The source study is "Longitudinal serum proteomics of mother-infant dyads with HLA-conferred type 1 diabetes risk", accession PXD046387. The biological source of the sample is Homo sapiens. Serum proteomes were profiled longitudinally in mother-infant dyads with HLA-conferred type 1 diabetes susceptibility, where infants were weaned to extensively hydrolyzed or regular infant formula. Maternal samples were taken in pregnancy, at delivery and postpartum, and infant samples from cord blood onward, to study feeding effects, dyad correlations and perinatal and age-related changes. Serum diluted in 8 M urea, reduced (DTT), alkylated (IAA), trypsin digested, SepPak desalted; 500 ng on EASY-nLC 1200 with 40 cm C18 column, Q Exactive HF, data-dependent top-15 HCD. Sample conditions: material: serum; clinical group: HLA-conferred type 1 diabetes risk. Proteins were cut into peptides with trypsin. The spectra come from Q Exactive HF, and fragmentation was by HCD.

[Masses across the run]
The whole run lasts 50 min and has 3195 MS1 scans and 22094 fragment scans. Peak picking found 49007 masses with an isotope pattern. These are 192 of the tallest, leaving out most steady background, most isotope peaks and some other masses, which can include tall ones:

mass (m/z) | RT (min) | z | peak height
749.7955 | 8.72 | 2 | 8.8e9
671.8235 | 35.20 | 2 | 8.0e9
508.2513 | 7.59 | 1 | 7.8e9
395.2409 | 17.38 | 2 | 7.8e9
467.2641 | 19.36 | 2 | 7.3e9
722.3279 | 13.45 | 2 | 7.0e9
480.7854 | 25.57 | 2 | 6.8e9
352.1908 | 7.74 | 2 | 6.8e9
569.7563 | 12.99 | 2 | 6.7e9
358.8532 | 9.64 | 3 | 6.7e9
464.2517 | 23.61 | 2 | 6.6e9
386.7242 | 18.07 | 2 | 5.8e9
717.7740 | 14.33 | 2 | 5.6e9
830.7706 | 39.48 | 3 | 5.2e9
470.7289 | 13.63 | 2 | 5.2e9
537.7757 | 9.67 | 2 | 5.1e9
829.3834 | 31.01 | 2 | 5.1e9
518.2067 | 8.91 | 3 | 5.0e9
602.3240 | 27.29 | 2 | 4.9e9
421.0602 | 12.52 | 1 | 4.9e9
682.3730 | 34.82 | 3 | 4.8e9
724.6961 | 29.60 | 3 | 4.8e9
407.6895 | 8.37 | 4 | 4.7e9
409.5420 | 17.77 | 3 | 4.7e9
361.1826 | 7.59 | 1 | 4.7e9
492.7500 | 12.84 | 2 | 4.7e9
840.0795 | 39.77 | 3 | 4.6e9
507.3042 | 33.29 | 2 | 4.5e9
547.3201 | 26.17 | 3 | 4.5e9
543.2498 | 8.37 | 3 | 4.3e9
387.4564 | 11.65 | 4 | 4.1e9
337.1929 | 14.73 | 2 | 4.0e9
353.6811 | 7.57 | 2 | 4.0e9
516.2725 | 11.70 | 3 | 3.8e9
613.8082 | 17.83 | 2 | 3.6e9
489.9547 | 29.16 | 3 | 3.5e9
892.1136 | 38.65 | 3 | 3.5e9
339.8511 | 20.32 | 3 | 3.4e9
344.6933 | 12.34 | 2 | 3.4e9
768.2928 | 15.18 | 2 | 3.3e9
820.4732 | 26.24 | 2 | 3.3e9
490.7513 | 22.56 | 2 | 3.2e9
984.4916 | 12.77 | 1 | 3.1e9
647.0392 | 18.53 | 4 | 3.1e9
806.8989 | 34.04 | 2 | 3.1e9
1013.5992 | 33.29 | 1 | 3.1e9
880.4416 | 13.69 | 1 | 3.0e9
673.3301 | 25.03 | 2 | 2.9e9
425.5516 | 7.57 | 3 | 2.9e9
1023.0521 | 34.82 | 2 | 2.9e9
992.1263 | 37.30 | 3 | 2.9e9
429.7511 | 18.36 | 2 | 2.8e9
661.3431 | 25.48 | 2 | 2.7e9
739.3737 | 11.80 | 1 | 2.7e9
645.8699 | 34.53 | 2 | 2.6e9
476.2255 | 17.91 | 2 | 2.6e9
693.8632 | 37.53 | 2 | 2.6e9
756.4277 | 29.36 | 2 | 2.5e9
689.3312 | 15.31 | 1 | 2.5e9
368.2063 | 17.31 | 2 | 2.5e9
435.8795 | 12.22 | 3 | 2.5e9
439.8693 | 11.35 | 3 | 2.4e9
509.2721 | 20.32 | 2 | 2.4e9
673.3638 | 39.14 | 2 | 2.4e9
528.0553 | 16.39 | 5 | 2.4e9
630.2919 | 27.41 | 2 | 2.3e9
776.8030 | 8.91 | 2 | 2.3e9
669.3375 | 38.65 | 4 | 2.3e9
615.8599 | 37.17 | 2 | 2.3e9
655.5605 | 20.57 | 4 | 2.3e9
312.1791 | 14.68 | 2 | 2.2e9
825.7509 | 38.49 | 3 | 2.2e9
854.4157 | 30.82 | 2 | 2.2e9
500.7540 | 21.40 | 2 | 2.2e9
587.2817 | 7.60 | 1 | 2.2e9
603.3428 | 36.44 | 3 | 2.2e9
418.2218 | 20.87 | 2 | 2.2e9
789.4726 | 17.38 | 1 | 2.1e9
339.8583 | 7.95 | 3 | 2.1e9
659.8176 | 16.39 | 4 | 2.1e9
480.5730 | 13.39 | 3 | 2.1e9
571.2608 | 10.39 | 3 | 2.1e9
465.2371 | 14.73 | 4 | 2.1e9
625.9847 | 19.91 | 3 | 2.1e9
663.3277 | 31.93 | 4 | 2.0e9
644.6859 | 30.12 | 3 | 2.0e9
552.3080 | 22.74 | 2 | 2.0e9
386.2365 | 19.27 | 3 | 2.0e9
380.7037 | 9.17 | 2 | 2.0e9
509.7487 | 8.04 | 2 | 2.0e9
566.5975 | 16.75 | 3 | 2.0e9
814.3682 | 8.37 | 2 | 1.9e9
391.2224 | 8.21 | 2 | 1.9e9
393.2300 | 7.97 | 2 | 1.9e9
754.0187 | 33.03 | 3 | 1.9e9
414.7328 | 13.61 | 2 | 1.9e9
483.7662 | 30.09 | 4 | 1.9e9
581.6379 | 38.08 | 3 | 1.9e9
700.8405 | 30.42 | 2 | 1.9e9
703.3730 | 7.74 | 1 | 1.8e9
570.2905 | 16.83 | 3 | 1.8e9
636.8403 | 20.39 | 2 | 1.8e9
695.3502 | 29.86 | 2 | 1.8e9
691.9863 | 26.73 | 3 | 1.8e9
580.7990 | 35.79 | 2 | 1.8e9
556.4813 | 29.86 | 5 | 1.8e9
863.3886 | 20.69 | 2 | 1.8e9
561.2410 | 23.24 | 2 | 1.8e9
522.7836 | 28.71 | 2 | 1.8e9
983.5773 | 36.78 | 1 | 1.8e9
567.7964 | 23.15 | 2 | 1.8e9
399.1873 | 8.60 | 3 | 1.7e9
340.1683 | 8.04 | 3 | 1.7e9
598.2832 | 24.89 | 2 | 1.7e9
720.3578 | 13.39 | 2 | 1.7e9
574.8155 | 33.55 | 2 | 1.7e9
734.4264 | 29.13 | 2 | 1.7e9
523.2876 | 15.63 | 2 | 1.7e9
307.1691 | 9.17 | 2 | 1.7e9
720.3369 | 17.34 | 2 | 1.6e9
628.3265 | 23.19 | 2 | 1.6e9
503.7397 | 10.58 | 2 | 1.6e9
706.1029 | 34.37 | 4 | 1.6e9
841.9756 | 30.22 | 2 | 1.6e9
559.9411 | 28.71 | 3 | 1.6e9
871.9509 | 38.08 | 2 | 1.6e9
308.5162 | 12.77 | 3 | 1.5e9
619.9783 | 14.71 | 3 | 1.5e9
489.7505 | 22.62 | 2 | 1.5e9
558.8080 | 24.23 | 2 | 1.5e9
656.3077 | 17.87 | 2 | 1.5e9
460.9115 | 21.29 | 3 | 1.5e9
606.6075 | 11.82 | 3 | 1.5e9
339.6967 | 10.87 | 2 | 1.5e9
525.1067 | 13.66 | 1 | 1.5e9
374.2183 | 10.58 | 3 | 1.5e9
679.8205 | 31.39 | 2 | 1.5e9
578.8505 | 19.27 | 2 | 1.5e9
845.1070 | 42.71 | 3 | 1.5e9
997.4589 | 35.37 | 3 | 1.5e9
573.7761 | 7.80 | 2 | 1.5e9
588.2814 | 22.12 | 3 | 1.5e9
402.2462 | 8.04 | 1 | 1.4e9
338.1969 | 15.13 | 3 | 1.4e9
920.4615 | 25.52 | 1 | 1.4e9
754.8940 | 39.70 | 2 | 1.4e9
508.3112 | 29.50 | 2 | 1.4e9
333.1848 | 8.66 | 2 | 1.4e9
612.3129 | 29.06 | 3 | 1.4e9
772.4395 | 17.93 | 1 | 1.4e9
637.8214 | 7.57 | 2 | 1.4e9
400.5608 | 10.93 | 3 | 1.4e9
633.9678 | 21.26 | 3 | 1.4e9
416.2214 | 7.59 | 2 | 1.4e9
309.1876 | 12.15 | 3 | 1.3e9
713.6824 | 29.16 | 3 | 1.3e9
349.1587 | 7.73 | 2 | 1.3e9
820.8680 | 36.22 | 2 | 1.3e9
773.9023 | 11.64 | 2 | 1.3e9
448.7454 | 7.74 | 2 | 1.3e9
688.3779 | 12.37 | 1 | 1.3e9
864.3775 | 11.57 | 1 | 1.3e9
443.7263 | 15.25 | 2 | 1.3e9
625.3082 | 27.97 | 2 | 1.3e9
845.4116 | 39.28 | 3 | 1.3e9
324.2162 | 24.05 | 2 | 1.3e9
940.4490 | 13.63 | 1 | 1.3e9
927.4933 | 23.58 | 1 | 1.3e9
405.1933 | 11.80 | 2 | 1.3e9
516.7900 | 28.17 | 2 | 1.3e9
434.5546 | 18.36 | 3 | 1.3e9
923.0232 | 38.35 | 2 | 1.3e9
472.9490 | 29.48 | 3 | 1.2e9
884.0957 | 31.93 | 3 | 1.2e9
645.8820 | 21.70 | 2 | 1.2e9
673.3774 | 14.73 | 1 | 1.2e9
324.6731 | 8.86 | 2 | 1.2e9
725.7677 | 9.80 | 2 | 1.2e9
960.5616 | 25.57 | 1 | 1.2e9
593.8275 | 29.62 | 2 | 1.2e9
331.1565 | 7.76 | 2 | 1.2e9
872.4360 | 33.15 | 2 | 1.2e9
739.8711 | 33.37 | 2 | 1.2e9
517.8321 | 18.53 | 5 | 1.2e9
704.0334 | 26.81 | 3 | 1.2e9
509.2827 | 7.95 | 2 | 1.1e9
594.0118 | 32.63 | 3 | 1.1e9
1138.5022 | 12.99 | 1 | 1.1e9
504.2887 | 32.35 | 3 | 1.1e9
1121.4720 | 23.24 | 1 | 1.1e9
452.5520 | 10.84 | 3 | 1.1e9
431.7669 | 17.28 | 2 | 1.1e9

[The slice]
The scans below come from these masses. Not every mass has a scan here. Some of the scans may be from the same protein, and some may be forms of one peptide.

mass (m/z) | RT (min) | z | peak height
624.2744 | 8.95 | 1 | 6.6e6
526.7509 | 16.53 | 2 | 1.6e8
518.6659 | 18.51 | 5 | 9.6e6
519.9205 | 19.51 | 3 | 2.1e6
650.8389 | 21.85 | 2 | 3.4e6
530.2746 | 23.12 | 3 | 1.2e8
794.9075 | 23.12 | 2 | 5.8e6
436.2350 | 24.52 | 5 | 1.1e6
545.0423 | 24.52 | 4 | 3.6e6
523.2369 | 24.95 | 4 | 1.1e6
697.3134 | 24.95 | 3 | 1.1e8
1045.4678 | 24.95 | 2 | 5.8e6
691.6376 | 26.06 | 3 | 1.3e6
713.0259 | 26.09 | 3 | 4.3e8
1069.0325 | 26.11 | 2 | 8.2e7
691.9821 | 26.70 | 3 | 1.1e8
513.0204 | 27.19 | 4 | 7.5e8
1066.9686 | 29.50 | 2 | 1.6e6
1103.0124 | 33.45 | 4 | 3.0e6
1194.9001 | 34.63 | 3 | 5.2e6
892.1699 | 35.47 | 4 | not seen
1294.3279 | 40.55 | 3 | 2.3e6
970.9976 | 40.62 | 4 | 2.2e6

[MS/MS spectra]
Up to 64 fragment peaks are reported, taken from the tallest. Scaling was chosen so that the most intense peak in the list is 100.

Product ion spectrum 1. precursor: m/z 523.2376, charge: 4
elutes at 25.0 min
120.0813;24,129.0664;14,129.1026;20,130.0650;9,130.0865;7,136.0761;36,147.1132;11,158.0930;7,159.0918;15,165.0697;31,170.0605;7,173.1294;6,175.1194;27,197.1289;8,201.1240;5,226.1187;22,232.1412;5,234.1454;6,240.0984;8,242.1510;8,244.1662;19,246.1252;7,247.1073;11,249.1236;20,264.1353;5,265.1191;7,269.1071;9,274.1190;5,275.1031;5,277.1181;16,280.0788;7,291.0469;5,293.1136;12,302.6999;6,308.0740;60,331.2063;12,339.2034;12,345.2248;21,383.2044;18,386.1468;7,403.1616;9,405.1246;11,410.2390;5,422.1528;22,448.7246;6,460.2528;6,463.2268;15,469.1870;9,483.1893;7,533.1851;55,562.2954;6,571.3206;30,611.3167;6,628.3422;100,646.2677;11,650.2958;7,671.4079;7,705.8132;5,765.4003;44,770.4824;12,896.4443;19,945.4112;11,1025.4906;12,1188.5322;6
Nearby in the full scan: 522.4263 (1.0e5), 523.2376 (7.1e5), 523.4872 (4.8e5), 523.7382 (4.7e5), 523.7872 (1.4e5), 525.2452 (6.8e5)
Assigned peaks:
mz,ion
175.1194,y1 +R
345.2248,y3 +GL
571.3206,y5 +PE
628.3422,y6 +G
765.4003,y7 +H
383.2044,y7^2+
896.4443,y8 +M
448.7246,y8^2+
1025.4906,y9 +E
308.0740,b2 +M[+15.9949]C[+57.0215]
405.1246,b3 +P
533.1851,b4 +Q
646.2677,b5 +L
158.0930,y1-17
611.3167,y6-17
650.2958,y11-17^2+
469.1870,b4-64
280.0788,a2
226.1187,int(PQ)
242.1510,int(QL)
265.1191,int(YE-28)
269.1071,int(MH)
275.1031,int(YE-18)
293.1136,int(YE)
339.2034,int(PQL)
386.1468,int(C[+57.0215]PQ)
136.0761,Y immonium
Rank 1: M[+15.9949]C[+57.0215]PQLQQYEMHGPEGLR (very strong, 99%)
Protein: Alpha-2-macroglobulin (A2M, P01023)

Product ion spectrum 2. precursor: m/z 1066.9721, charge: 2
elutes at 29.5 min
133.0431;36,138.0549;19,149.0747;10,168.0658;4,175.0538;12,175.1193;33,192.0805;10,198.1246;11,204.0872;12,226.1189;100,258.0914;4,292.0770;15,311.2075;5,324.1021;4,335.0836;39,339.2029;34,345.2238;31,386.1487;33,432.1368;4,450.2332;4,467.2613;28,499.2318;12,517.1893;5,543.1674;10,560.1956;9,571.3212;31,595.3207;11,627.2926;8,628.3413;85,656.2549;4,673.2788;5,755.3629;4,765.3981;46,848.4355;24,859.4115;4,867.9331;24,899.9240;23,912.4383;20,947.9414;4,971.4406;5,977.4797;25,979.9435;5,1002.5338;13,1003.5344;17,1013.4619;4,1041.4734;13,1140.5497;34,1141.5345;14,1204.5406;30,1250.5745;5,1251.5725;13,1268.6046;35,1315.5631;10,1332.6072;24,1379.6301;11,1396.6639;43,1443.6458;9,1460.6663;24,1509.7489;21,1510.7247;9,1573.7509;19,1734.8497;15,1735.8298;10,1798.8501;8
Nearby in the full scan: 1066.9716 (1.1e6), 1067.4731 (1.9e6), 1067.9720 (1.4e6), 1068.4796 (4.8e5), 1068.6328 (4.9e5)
Against scan 1, this peptide measures about 43.01 Da heavier. Shared peaks include scan 1's y1, y3, y5, y6 and y7.
Assigned peaks:
mz,ion
175.1193,y1 +R
345.2238,y3 +GL
571.3212,y5 +PE
628.3413,y6 +G
765.3981,y7 +H
912.4383,y8 +M[+15.9949]
1041.4734,y9 +E
1204.5406,y10 +Y
1332.6072,y11 +Q
1460.6663,y12 +Q
1573.7509,y13 +L
1798.8501,y15 +PQ
899.9240,y15^2+
979.9435,y16^2+ +C[+57.0215]
175.0538,b1 +[+43.0058]-M
335.0836,b2 +C[+57.0215]
432.1368,b3 +P
560.1956,b4 +Q
673.2788,b5 +L
848.4355,y8-64
977.4797,y9-64
1140.5497,y10-64
1268.6046,y11-64
1315.5631,y11-17
1396.6639,y12-64
1443.6458,y12-17
1509.7489,y13-64
1734.8497,y15-64
867.9331,y15-64^2+
947.9414,y16-64^2+
971.4406,y16-17^2+
543.1674,b4-17
656.2549,b5-17
198.1246,int(PQ-28)
226.1189,int(PQ)
258.0914,int(C[+57.0215]P)
339.2029,int(PQL)
386.1487,int(C[+57.0215]PQ)
467.2613,int(PQLQ)
499.2318,int(C[+57.0215]PQL)
595.3207,int(PQLQQ)
133.0431,C(cam) immonium
Rank 1: [+43.0058]-MC[+57.0215]PQLQQYEM[+15.9949]HGPEGLR (strong, 85%)
Protein: Alpha-2-macroglobulin (A2M, P01023)

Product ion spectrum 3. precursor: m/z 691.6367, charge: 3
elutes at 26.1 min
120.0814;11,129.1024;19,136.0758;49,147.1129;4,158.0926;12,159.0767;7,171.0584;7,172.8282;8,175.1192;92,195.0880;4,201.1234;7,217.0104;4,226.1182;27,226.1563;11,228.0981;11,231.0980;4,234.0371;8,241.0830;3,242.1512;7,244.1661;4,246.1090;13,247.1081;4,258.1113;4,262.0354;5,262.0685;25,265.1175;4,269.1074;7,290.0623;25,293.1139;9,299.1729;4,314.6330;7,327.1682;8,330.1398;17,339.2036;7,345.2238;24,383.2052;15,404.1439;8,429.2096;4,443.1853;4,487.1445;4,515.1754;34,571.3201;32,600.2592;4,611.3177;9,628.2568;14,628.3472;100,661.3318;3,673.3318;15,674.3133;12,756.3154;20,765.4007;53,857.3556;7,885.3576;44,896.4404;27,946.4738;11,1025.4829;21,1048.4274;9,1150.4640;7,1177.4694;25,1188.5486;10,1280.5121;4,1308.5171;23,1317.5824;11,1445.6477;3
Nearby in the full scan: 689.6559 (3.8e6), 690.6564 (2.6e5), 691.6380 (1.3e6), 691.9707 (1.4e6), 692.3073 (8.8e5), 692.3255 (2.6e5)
Assigned peaks:
mz,ion
175.1192,y1 +R
345.2238,y3 +GL
571.3201,y5 +PE
628.3472,y6 +G
765.4007,y7 +H
383.2052,y7^2+
896.4404,y8 +M
1025.4829,y9 +E
1188.5486,y10 +Y
885.3576,b7
1048.4274,b8 +Y
1177.4694,b9 +E
1308.5171,b10 +M
158.0926,y1-17
611.3177,y6-17
290.0623,b2-18
515.1754,b4-18
628.2568,b5-18
756.3154,b6-18
1280.5121,a10
195.0880,int(HG)
226.1182,int(PQ)
242.1512,int(QL)
265.1175,int(YE-28)
269.1074,int(MH)
293.1139,int(YE)
339.2036,int(PQL)
404.1439,int(Q[-17.0265]YE)
136.0758,Y immonium
Rank 1: M[+15.9949]C[+57.0215]PQLQQ[-17.0265]YEMHGPEGLR (weak, 40%) or M[+15.9949]C[+57.0215]PQLQ[-17.0265]QYEMHGPEGLR (very weak, 30%)
The peaks do not settle the modification site.
Protein: Alpha-2-macroglobulin (A2M, P01023), if the peptide is right

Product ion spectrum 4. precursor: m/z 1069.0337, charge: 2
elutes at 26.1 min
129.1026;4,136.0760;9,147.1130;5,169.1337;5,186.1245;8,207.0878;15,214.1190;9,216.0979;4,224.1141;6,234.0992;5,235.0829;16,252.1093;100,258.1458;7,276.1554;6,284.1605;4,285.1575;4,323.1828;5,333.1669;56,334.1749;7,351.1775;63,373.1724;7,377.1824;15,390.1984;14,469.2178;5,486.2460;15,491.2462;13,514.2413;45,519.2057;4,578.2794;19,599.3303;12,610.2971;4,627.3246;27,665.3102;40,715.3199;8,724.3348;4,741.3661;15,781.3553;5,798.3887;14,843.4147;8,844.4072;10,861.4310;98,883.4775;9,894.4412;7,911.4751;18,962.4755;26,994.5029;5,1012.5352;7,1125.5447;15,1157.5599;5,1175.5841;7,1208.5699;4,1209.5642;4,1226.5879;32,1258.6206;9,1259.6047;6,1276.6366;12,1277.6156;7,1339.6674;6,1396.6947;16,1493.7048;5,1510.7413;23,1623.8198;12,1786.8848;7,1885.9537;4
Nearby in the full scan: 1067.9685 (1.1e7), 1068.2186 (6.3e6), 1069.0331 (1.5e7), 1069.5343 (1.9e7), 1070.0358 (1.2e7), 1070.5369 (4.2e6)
Assigned peaks:
mz,ion
147.1130,y1 +K
276.1554,y2 +E
390.1984,y3 +N
491.2462,y4 +T
578.2794,y5 +S
665.3102,y6 +S
861.4310,y8 +PV
962.4755,y9 +T
1125.5447,y10 +Y
1226.5879,y11 +T
1339.6674,y12 +I
1396.6947,y13 +G
1510.7413,y14 +N
1623.8198,y15 +I
1786.8848,y16 +Y
1885.9537,y17 +V
252.1093,b2 +HN
351.1775,b3 +V
514.2413,b4 +Y
627.3246,b5 +I
741.3661,b6 +N
798.3887,b7 +G
911.4751,b8 +I
1175.5841,b10 +TY
1276.6366,b11 +T
129.1026,y1-18
258.1458,y2-18
373.1724,y3-17
843.4147,y8-18
844.4072,y8-17
1208.5699,y11-18
1209.5642,y11-17
1493.7048,y14-17
234.0992,b2-18
235.0829,b2-17
333.1669,b3-18
610.2971,b5-17
724.3348,b6-17
781.3553,b7-17
894.4412,b8-17
994.5029,b9-18
1258.6206,b11-18
1259.6047,b11-17
224.1141,a2
323.1828,a3
486.2460,a4
599.3303,a5
883.4775,a8
186.1245,int(NV-28)
214.1190,int(NV)
216.0979,int(TN)
284.1605,int(PVS)
285.1575,int(ING)
377.1824,int(NVY)
136.0760,Y immonium
Rank 1: HNVYINGITYTPVSSTNEK (very strong, 98%)
Protein: Alpha-2-macroglobulin (A2M, P01023)

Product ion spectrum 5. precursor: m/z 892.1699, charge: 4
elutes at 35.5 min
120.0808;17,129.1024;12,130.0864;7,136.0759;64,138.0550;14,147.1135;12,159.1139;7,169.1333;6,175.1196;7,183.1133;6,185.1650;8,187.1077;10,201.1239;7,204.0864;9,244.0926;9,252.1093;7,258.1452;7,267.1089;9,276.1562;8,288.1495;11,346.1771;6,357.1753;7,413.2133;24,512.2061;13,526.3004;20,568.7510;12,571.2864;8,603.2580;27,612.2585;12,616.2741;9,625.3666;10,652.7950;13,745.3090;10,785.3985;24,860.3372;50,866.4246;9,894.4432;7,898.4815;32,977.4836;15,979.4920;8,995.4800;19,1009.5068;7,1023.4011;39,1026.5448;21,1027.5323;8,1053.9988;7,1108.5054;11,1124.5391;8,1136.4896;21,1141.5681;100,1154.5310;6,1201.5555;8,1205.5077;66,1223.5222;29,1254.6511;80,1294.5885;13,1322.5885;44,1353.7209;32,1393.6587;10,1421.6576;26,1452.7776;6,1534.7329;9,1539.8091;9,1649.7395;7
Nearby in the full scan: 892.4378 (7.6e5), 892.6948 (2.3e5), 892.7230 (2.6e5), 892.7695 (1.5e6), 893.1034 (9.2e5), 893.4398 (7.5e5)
Assigned peaks: -
Rank 1: none found

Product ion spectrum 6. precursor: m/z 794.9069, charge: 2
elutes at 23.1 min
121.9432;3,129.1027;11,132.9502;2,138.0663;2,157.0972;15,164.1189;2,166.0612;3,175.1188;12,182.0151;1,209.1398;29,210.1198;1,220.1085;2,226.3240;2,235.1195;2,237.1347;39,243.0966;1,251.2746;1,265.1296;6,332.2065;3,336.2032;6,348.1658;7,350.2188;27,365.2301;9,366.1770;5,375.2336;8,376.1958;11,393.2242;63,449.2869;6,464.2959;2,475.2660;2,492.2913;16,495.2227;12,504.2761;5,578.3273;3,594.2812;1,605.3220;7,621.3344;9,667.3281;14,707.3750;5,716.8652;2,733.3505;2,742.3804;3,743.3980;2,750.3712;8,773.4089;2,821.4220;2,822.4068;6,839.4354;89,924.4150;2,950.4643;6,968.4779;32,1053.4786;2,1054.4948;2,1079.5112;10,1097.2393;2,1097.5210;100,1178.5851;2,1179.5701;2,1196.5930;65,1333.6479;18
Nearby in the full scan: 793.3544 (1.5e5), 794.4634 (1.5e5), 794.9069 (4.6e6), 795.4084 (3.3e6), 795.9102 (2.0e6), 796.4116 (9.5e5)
Assigned peaks:
mz,ion
175.1188,y1 +R
375.2336,y3 +TV
504.2761,y4 +E
605.3220,y5 +T
742.3804,y6 +H
839.4354,y7 +P
968.4779,y8 +E
1097.5210,y9 +E
1196.5930,y10 +V
1333.6479,y11 +H
667.3281,y11^2+
716.8652,y12^2+ +V
157.0972,b1 +[+43.0058]-L
393.2242,b3 +VH
492.2913,b4 +V
621.3344,b5 +E
750.3712,b6 +E
821.4220,y7-18
822.4068,y7-17
950.4643,y8-18
1079.5112,y9-18
1178.5851,y10-18
1179.5701,y10-17
129.1027,a1
365.2301,a3
464.2959,a4
209.1398,int(VH-28)
235.1195,int(PH)
237.1347,int(VH)
336.2032,int(VHV)
348.1658,int(HVE-18)
366.1770,int(HVE)
495.2227,int(HVEE)
Rank 1: [+43.0058]-LVHVEEPHTETVR (strong, 90%)
Protein: Alpha-2-macroglobulin (A2M, P01023)

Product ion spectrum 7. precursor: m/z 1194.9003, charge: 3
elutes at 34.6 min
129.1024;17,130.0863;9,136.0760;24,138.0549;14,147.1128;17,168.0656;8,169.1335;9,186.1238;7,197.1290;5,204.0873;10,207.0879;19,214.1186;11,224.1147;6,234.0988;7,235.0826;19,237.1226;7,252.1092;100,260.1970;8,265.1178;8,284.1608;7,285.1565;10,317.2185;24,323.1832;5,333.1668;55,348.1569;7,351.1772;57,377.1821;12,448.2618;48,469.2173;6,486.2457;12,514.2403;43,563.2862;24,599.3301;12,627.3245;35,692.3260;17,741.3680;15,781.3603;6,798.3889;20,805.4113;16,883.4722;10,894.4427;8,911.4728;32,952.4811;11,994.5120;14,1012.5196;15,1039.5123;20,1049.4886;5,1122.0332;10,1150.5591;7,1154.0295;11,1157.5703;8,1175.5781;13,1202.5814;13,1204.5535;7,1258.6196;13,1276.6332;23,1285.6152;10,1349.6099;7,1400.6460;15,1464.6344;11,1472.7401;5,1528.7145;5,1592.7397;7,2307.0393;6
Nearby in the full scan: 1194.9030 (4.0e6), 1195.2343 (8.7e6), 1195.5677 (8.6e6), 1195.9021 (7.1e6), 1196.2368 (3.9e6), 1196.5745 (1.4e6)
Against scan 4, this peptide measures about 1445.63 Da heavier. Recurring here: that scan's b4, b5, b6, b7, b8, b10, b11 and y1. Shifted by that mass: that scan's y8 to 2307.0393 (y20 here).
Assigned peaks:
mz,ion
147.1128,y1 +K
260.1970,y2 +L
317.2185,y3 +G
448.2618,y4 +M
563.2862,y5 +D
692.3260,y6 +E
805.4113,y7 +L
952.4811,y8 +F
1039.5123,y9 +S
1202.5814,y10 +Y
1349.6099,y11 +M[+15.9949]
1464.6344,y12 +D
1592.7397,y13 +K
2307.0393,y20
1154.0295,y20^2+
1204.5535,y21^2+ +T
252.1092,b2 +HN
351.1772,b3 +V
514.2403,b4 +Y
627.3245,b5 +I
741.3680,b6 +N
798.3889,b7 +G
911.4728,b8 +I
1012.5196,b9 +T
1175.5781,b10 +Y
1276.6332,b11 +T
1472.7401,b13 +PV
129.1024,y1-18
130.0863,y1-17
1285.6152,y11-64
1400.6460,y12-64
1122.0332,y20-64^2+
234.0988,b2-18
235.0826,b2-17
333.1668,b3-18
781.3603,b7-17
894.4427,b8-17
994.5120,b9-18
1157.5703,b10-18
1258.6196,b11-18
224.1147,a2
323.1832,a3
486.2457,a4
599.3301,a5
883.4722,a8
169.1335,int(PV-28)
186.1238,int(NV-28)
197.1290,int(PV)
214.1186,int(NV)
237.1226,int(TY-28)
265.1178,int(TY)
284.1608,int(PVS)
285.1565,int(ING)
377.1821,int(NVY)
136.0760,Y immonium
Rank 1: HNVYINGITYTPVSSTNEKDM[+15.9949]YSFLEDMGLK (very strong, 99%)
Protein: Alpha-2-macroglobulin (A2M, P01023)

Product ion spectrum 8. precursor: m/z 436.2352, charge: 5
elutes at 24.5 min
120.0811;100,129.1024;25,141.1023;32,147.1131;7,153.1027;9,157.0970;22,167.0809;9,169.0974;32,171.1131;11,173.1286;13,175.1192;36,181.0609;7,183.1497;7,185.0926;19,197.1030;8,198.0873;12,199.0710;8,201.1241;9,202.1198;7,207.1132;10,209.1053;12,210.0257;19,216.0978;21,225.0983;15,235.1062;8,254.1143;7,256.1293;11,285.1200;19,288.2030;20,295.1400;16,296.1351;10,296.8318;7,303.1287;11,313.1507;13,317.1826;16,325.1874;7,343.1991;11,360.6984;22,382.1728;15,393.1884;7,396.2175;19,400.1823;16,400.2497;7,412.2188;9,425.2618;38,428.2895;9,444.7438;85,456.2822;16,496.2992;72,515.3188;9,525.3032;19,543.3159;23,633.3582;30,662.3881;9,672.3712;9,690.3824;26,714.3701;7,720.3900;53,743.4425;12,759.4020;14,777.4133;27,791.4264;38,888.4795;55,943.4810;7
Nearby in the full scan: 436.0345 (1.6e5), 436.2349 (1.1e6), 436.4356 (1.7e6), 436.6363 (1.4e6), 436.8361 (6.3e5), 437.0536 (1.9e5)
Assigned peaks:
mz,ion
175.1192,y1 +R
288.2030,y2 +L
425.2618,y3 +H
496.2992,y4 +A
633.3582,y5 +H
317.1826,y5^2+
720.3900,y6 +S
360.6984,y6^2+
791.4264,y7 +A
396.2175,y7^2+
888.4795,y8 +P
444.7438,y8^2+
296.8318,y8^3+
343.1991,b3 +KVD
456.2822,b4 +L
543.3159,b5 +S
690.3824,b6 +F
777.4133,b7 +S
325.1874,b3-18
525.3032,b5-18
672.3712,b6-18
759.4020,b7-18
943.4810,b9-18
428.2895,a4
515.3188,a5
662.3881,a6
141.1023,int(PA-28)
157.0970,int(SP-28)
167.0809,int(SP-18)
169.0974,int(PA)
173.1286,int(LS-28)
185.0926,int(SP)
197.1030,int(SH-28)
198.0873,int(SQ-18)
201.1241,int(LS)
207.1132,int(SF-28)
209.1053,int(HA)
216.0978,int(SQ)
225.0983,int(SH)
235.1062,int(SF)
256.1293,int(PAS)
285.1200,int(SQS-18)
295.1400,int(PSQ-18)
296.1351,int(ASH)
303.1287,int(SQS)
313.1507,int(PSQ)
393.1884,int(PASH)
400.1823,int(SPSQ)
120.0811,F immonium
Rank 1: KVDLSFSPSQSLPASHAHLR (very strong, 99%)
Protein: Alpha-2-macroglobulin (A2M, P01023)

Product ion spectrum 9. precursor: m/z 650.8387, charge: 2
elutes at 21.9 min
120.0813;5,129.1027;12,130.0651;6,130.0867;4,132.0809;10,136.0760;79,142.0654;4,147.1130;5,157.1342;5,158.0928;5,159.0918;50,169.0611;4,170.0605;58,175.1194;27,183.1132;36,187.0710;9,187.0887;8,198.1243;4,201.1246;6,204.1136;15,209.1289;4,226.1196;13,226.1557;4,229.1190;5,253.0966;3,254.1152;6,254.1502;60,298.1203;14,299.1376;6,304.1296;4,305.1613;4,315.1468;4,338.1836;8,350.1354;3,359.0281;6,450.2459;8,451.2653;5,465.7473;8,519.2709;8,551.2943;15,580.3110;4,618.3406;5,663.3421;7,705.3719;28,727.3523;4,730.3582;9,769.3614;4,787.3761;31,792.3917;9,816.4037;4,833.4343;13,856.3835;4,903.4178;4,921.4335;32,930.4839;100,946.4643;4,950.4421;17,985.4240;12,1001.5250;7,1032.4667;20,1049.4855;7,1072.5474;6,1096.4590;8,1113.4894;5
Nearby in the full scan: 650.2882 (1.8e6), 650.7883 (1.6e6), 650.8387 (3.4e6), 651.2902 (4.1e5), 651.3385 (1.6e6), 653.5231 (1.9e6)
Assigned peaks:
mz,ion
175.1194,y1 +R
519.2709,y4 +C[+57.0215]AL
618.3406,y5 +V
705.3719,y6 +S
833.4343,y7 +Q
930.4839,y8 +P
465.7473,y8^2+
1001.5250,y9 +A
1072.5474,y10 +A
229.1190,b2 +[+27.9949]-VT
158.0928,y1-17
816.4037,y7-17
201.1246,a2
Rank 1: [+27.9949]-VTAAPQSVC[+57.0215]ALR (moderate, 65%) or VT[+27.9949]AAPQSVC[+57.0215]ALR (very weak, 20%)
The peaks do not settle the modification site.
Protein: Alpha-2-macroglobulin (A2M, P01023)

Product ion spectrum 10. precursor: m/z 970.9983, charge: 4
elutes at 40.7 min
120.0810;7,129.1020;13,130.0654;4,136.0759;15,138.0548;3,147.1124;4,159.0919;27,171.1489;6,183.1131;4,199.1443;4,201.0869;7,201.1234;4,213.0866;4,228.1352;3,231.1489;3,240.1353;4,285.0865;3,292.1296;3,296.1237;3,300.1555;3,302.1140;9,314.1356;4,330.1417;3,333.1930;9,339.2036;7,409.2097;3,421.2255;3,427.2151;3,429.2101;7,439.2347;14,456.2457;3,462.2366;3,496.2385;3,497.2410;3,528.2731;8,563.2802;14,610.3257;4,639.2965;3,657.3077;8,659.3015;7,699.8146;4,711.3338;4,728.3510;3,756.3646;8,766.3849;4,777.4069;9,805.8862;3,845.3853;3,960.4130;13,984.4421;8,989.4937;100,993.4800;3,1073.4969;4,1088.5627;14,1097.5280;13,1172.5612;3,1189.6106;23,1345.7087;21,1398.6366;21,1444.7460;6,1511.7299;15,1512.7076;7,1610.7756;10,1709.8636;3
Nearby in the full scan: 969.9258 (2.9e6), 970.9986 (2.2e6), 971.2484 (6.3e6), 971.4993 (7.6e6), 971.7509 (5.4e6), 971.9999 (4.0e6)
Assigned peaks:
mz,ion
147.1124,y1 +K
333.1930,y2 +W
462.2366,y3 +E
563.2802,y4 +T
777.4069,y6 +TI
989.4937,y8 +PD
1088.5627,y9 +V
1189.6106,y10 +T
1345.7087,y12 +GV
1444.7460,y13 +V
439.2347,b3 +KYF
766.3849,b6 +PET
984.4421,b7 +W[+31.9898]
1097.5280,b8 +I
1398.6366,b10 +WD
699.8146,b10^2+
1511.7299,b11 +L
756.3646,b11^2+
1610.7756,b12 +V
805.8862,b12^2+
1709.8636,b13 +V
129.1020,y1-18
1172.5612,y10-17
421.2255,b3-18
171.1489,int(VV-28)
183.1131,int(VT-18)
199.1443,int(VV)
201.0869,int(AE)
201.1234,int(VT)
213.0866,int(PD)
228.1352,int(AGV)
296.1237,int(PDT-18)
300.1555,int(VAE)
302.1140,int(WD)
314.1356,int(PDT)
330.1417,int(NSAG)
657.3077,int(PDTITE)
659.3015,int(PETW[+31.9898]I)
845.3853,int(PETW[+31.9898]IW)
120.0810,F immonium
136.0759,Y immonium
159.0919,W immonium
Rank 1: KYFPETW[+31.9898]IWDLVVVNSAGVAEVGVTVPDTITEWK (strong, 90%)
Protein: Alpha-2-macroglobulin (A2M, P01023)

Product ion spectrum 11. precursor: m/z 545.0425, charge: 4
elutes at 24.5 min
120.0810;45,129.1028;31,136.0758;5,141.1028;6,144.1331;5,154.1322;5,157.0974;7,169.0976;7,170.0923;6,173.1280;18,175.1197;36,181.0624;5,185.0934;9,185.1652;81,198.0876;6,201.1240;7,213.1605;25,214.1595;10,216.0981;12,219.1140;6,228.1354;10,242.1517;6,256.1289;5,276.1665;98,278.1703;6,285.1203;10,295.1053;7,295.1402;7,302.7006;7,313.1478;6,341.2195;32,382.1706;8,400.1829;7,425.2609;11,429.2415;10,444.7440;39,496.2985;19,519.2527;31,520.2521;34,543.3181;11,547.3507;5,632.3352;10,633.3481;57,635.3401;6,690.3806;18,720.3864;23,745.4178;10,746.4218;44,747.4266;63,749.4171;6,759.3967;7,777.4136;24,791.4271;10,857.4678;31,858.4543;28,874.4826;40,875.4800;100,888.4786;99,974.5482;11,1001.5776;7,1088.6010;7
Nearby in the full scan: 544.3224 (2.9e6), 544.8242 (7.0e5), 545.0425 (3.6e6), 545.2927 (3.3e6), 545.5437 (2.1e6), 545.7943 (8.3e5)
Same neutral mass as scan 8, at another charge and at about the same time. Recurring here: scan 8's y1, y3, y4, y5, y6, y7, y8 and y8^2+.
Assigned peaks:
mz,ion
175.1197,y1 +R
425.2609,y3 +HL
496.2985,y4 +A
633.3481,y5 +H
720.3864,y6 +S
791.4271,y7 +A
888.4786,y8 +P
444.7440,y8^2+
1001.5776,y9 +L
1088.6010,y10 +S
543.3181,b5
690.3806,b6 +F
777.4136,b7 +S
874.4826,b8 +P
759.3967,b7-18
749.4171,a7
256.1289,int(PAS)
295.1402,int(PSQ-18)
313.1478,int(PSQ)
400.1829,int(SPSQ)
120.0810,F immonium
Rank 1: KVDLSFSPSQSLPASHAHLR (very strong, 99%)
Protein: Alpha-2-macroglobulin (A2M, P01023)

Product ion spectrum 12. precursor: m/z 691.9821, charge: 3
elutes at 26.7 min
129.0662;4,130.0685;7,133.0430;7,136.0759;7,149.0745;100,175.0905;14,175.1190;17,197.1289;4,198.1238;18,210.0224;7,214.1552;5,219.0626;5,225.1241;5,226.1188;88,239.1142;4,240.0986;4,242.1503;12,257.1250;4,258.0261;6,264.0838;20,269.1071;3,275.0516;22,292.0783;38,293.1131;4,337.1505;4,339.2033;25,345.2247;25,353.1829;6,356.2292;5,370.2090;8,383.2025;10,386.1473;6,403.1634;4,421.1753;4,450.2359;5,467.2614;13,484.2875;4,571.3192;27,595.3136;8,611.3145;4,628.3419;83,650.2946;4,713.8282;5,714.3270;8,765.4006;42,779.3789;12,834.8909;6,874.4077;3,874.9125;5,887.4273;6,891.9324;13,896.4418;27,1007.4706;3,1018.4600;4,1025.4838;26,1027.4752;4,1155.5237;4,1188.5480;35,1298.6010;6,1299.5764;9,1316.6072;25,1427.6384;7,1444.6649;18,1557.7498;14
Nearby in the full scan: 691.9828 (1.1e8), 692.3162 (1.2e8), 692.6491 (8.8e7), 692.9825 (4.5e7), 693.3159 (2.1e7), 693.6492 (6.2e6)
Relative to scan 1, this peptide measures about 16.00 Da lighter. The peaks in common include scan 1's y1, y3, y5, y6, y7, y7^2+, y8 and y9. Moved by the same mass: scan 1's b2 to 292.0783.
Assigned peaks:
mz,ion
175.1190,y1 +R
345.2247,y3 +GL
571.3192,y5 +PE
628.3419,y6 +G
765.4006,y7 +H
383.2025,y7^2+
896.4418,y8 +M
1025.4838,y9 +E
1188.5480,y10 +Y
1316.6072,y11 +Q
1444.6649,y12 +Q
1557.7498,y13 +L
779.3789,y13^2+
891.9324,y15^2+ +PQ
292.0783,b2 +MC[+57.0215]
611.3145,y6-17
1007.4706,y9-18
1298.6010,y11-18
1299.5764,y11-17
650.2946,y11-17^2+
1427.6384,y12-17
713.8282,y12-18^2+
714.3270,y12-17^2+
834.8909,y14-17^2+
264.0838,a2
198.1238,int(PQ-28)
214.1552,int(QL-28)
226.1188,int(PQ)
242.1503,int(QL)
257.1250,int(QQ)
269.1071,int(MH)
293.1131,int(YE)
339.2033,int(PQL)
370.2090,int(QLQ)
386.1473,int(C[+57.0215]PQ)
403.1634,int(QYE-18)
421.1753,int(QYE)
467.2614,int(PQLQ)
133.0430,C(cam) immonium
136.0759,Y immonium
Rank 1: MC[+57.0215]PQLQQYEMHGPEGLR (very strong, 99%)
Protein: Alpha-2-macroglobulin (A2M, P01023)

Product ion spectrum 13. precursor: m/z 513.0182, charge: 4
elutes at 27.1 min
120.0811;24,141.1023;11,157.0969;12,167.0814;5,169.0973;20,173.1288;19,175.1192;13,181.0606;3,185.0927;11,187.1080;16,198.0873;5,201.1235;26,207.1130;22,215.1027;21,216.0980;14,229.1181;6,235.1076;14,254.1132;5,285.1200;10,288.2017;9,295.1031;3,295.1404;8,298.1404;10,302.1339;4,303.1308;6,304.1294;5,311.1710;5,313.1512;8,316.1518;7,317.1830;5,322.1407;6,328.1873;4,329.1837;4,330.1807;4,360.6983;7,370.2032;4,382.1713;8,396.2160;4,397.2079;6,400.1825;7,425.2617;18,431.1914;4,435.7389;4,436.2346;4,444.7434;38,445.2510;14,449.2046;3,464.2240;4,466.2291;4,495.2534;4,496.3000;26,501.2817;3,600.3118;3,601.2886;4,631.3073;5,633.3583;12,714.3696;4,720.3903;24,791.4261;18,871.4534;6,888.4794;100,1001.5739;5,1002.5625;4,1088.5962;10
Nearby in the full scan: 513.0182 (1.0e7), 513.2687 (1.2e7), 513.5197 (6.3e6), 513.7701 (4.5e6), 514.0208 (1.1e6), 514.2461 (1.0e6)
Against scan 8, this peptide measures about 128.10 Da lighter. Recurring here: that scan's y5, y5^2+, y6, y6^2+, y7, y7^2+, y8 and y8^2+. Shifted by that mass: that scan's b3 to 215.1027 (b2 here), b4 to 328.1873 (b3 here).
Assigned peaks:
mz,ion
175.1192,y1 +R
288.2017,y2 +L
425.2617,y3 +H
496.3000,y4 +A
633.3583,y5 +H
317.1830,y5^2+
720.3903,y6 +S
360.6983,y6^2+
791.4261,y7 +A
396.2160,y7^2+
888.4794,y8 +P
444.7434,y8^2+
501.2817,y9^2+ +L
1088.5962,y10 +S
215.1027,b2 +VD
328.1873,b3 +L
871.4534,y8-17
435.7389,y8-18^2+
436.2346,y8-17^2+
600.3118,y11-17^2+
397.2079,b4-18
631.3073,b6-18
187.1080,a2
141.1023,int(PA-28)
157.0969,int(SP-28)
167.0814,int(SP-18)
169.0973,int(PA)
173.1288,int(LS-28)
185.0927,int(SP)
198.0873,int(SQ-18)
201.1235,int(LS)
207.1130,int(SF-28)
216.0980,int(SQ)
229.1181,int(DL)
235.1076,int(SF)
285.1200,int(SQS-18)
295.1404,int(PSQ-18)
298.1404,int(DLS-18)
303.1308,int(SQS)
304.1294,int(SFS-18)
311.1710,int(QSL-18)
313.1512,int(PSQ)
316.1518,int(DLS)
322.1407,int(SFS)
329.1837,int(QSL)
400.1825,int(SPSQ)
464.2240,int(PASHA)
601.2886,int(PASHAH)
120.0811,F immonium
Rank 1: VDLSFSPSQSLPASHAHLR (very strong, 99%)
Protein: Alpha-2-macroglobulin (A2M, P01023)

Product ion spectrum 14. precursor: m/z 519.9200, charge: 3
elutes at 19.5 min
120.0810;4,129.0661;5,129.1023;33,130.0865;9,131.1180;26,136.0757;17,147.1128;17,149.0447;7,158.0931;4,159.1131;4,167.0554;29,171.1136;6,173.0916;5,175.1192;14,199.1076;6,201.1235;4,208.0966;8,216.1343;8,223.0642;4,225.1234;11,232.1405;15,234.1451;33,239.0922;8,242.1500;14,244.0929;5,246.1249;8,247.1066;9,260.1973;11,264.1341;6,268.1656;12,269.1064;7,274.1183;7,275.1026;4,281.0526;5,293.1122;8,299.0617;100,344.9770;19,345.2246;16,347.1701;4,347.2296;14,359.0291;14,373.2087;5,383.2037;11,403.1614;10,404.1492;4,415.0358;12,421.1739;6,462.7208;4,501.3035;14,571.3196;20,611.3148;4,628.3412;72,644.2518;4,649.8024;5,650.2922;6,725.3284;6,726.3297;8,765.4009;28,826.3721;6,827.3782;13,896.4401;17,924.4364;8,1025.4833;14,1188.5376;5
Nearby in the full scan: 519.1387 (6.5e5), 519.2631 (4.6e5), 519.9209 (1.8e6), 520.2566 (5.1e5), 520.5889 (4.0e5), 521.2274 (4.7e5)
Compared with scan 12, the neutral mass is about 516.19 Da lighter. Shared peaks include scan 12's y3, y5, y6, y7, y7^2+, y8, y9 and y10.
Assigned peaks:
mz,ion
175.1192,y1 +R
345.2246,y3 +GL
571.3196,y5 +PE
628.3412,y6 +G
765.4009,y7 +H
383.2037,y7^2+
896.4401,y8 +M
1025.4833,y9 +E
1188.5376,y10 +Y
242.1500,b2 +LQ
158.0931,y1-17
611.3148,y6-17
649.8024,y11-18^2+
650.2922,y11-17^2+
225.1234,b2-17
403.1614,int(QYE-18)
421.1739,int(QYE)
136.0757,Y immonium
Rank 1: LQQYEMHGPEGLR (very strong, 99%)
Protein: Alpha-2-macroglobulin (A2M, P01023)

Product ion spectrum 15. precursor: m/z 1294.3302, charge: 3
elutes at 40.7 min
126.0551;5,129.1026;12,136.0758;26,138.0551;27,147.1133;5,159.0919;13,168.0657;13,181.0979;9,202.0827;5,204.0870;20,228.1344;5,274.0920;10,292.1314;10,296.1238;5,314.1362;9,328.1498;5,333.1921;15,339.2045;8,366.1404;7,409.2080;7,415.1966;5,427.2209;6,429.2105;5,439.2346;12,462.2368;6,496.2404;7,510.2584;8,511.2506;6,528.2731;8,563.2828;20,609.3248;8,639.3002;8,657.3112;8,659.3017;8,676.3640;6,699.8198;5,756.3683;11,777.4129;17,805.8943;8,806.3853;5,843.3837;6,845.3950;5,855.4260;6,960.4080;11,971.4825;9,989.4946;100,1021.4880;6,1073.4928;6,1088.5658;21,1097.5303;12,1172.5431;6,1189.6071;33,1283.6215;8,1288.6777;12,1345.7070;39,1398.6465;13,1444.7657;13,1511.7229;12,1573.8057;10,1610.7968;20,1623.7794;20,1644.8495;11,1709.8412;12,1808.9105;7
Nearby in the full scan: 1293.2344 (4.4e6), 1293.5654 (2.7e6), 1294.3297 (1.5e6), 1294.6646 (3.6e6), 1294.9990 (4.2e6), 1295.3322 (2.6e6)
The same neutral mass as scan 10, at another charge and at about the same time. The peaks in common include scan 10's y3, y4, y6, y8, y9, y10, y12 and y13.
Assigned peaks:
mz,ion
147.1133,y1 +K
333.1921,y2 +W
462.2368,y3 +E
563.2828,y4 +T
676.3640,y5 +I
777.4129,y6 +T
989.4946,y8 +PD
1088.5658,y9 +V
1189.6071,y10 +T
1288.6777,y11 +V
1345.7070,y12 +G
1444.7657,y13 +V
1573.8057,y14 +E
1644.8495,y15 +A
439.2346,b3 +KYF
1097.5303,b8
1283.6215,b9 +W
1398.6465,b10 +D
699.8198,b10^2+
1511.7229,b11 +L
756.3683,b11^2+
1610.7968,b12 +V
805.8943,b12^2+
1709.8412,b13 +V
855.4260,b13^2+
1808.9105,b14 +V
129.1026,y1-18
971.4825,y8-18
202.0827,int(NS)
228.1344,int(AGV)
296.1238,int(PDT-18)
314.1362,int(PDT)
328.1498,int(PET)
415.1966,int(IWD)
427.2209,int(PDTI)
657.3112,int(PDTITE)
659.3017,int(PETW[+31.9898]I)
136.0758,Y immonium
159.0919,W immonium
Rank 1: KYFPETW[+31.9898]IWDLVVVNSAGVAEVGVTVPDTITEWK (moderate, 80%)
Protein: Alpha-2-macroglobulin (A2M, P01023), if the peptide is right

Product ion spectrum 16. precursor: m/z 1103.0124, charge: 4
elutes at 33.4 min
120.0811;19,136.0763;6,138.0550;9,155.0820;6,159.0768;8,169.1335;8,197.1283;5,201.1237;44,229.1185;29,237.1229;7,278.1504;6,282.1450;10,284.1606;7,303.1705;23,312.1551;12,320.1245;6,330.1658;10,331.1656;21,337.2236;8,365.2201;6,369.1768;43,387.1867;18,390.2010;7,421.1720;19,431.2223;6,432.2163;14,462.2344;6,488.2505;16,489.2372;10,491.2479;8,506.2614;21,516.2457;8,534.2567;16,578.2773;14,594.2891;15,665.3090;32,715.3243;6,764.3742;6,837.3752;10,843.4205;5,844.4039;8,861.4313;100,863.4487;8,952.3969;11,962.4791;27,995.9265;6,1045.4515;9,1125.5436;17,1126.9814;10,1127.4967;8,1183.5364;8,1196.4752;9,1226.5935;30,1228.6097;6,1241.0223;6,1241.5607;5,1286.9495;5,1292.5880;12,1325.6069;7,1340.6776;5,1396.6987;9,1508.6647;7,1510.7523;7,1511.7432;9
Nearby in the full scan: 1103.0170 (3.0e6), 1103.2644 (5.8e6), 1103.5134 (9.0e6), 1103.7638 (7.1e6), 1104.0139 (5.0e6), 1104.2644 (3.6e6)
Assigned peaks:
mz,ion
390.2010,y3 +NEK
491.2479,y4 +T
578.2773,y5 +S
665.3090,y6 +S
764.3742,y7 +V
861.4313,y8 +P
431.2223,y8^2+
962.4791,y9 +T
1125.5436,y10 +Y
1226.5935,y11 +T
1396.6987,y13 +GI
1511.7432,y14 +N[+0.9840]
1292.5880,y34^3+
229.1185,b2 +DL
330.1658,b3 +T
387.1867,b4 +G
534.2567,b5 +F
1183.5364,b31^3+
237.1229,y4-18^2+
843.4205,y8-18
844.4039,y8-17
312.1551,b3-18
369.1768,b4-18
516.2457,b5-18
1127.4967,b20-18^2+
201.1237,a2
506.2614,a5
155.0820,int(PG)
159.0768,int(TG)
169.1335,int(PV-28)
197.1283,int(PV)
284.1606,int(PVS)
365.2201,int(PGPL)
594.2891,int(PGPLND)
120.0811,F immonium
136.0763,Y immonium
Rank 1: DLTGFPGPLNDQDNEDC[+57.0215]INRHNVYIN[+0.9840]GITYTPVSSTNEK (very weak, 25%) or DLTGFPGPLN[+0.9840]DQDNEDC[+57.0215]INRHNVYINGITYTPVSSTNEK (very weak, 15%) or DLTGFPGPLNDQDN[+0.9840]EDC[+57.0215]INRHNVYINGITYTPVSSTNEK (very weak, 15%) or DLTGFPGPLNDQDNEDC[+57.0215]INR[+0.9840]HNVYINGITYTPVSSTNEK (very weak, 10%)
The peaks do not settle the modification site.
Protein: Alpha-2-macroglobulin (A2M, P01023), if the peptide is right

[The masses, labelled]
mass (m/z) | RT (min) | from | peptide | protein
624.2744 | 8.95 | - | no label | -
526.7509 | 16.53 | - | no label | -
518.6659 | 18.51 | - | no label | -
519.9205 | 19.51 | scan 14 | LQQYEMHGPEGLR | A2M
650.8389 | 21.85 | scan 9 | [+27.9949]-VTAAPQSVC[+57.0215]ALR (site uncertain) | A2M
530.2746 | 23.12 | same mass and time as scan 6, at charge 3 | [+43.0058]-LVHVEEPHTETVR | A2M
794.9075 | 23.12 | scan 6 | [+43.0058]-LVHVEEPHTETVR | A2M
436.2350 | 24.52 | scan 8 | KVDLSFSPSQSLPASHAHLR | A2M
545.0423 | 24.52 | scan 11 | KVDLSFSPSQSLPASHAHLR | A2M
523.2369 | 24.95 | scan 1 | M[+15.9949]C[+57.0215]PQLQQYEMHGPEGLR | A2M
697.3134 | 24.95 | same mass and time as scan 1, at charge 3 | M[+15.9949]C[+57.0215]PQLQQYEMHGPEGLR | A2M
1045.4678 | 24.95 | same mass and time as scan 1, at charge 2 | M[+15.9949]C[+57.0215]PQLQQYEMHGPEGLR | A2M
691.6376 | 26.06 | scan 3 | M[+15.9949]C[+57.0215]PQLQQ[-17.0265]YEMHGPEGLR (only a guess) | A2M, if the peptide is right
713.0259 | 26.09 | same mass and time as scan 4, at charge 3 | HNVYINGITYTPVSSTNEK | A2M
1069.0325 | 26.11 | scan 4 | HNVYINGITYTPVSSTNEK | A2M
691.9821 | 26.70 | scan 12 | MC[+57.0215]PQLQQYEMHGPEGLR | A2M
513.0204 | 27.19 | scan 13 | VDLSFSPSQSLPASHAHLR | A2M
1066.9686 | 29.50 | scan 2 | [+43.0058]-MC[+57.0215]PQLQQYEM[+15.9949]HGPEGLR | A2M
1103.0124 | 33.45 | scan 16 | DLTGFPGPLNDQDNEDC[+57.0215]INRHNVYIN[+0.9840]GITYTPVSSTNEK (only a guess) | A2M, if the peptide is right
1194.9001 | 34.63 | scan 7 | HNVYINGITYTPVSSTNEKDM[+15.9949]YSFLEDMGLK | A2M
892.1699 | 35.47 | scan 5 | no label | -
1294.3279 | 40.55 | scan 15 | KYFPETW[+31.9898]IWDLVVVNSAGVAEVGVTVPDTITEWK (uncertain) | A2M, if the peptide is right
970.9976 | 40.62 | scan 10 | KYFPETW[+31.9898]IWDLVVVNSAGVAEVGVTVPDTITEWK | A2M

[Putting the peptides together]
- Scans 1, 2, 4, 6, 7, 8, 9, 10, 11, 12, 13 and 14: 9 peptides of Alpha-2-macroglobulin (A2M, P01023). These scans cover residues 567-598, 646-676, 688-704 and 720-766 of its 1474 residues. Scans 3, 15 and 16 may belong here too.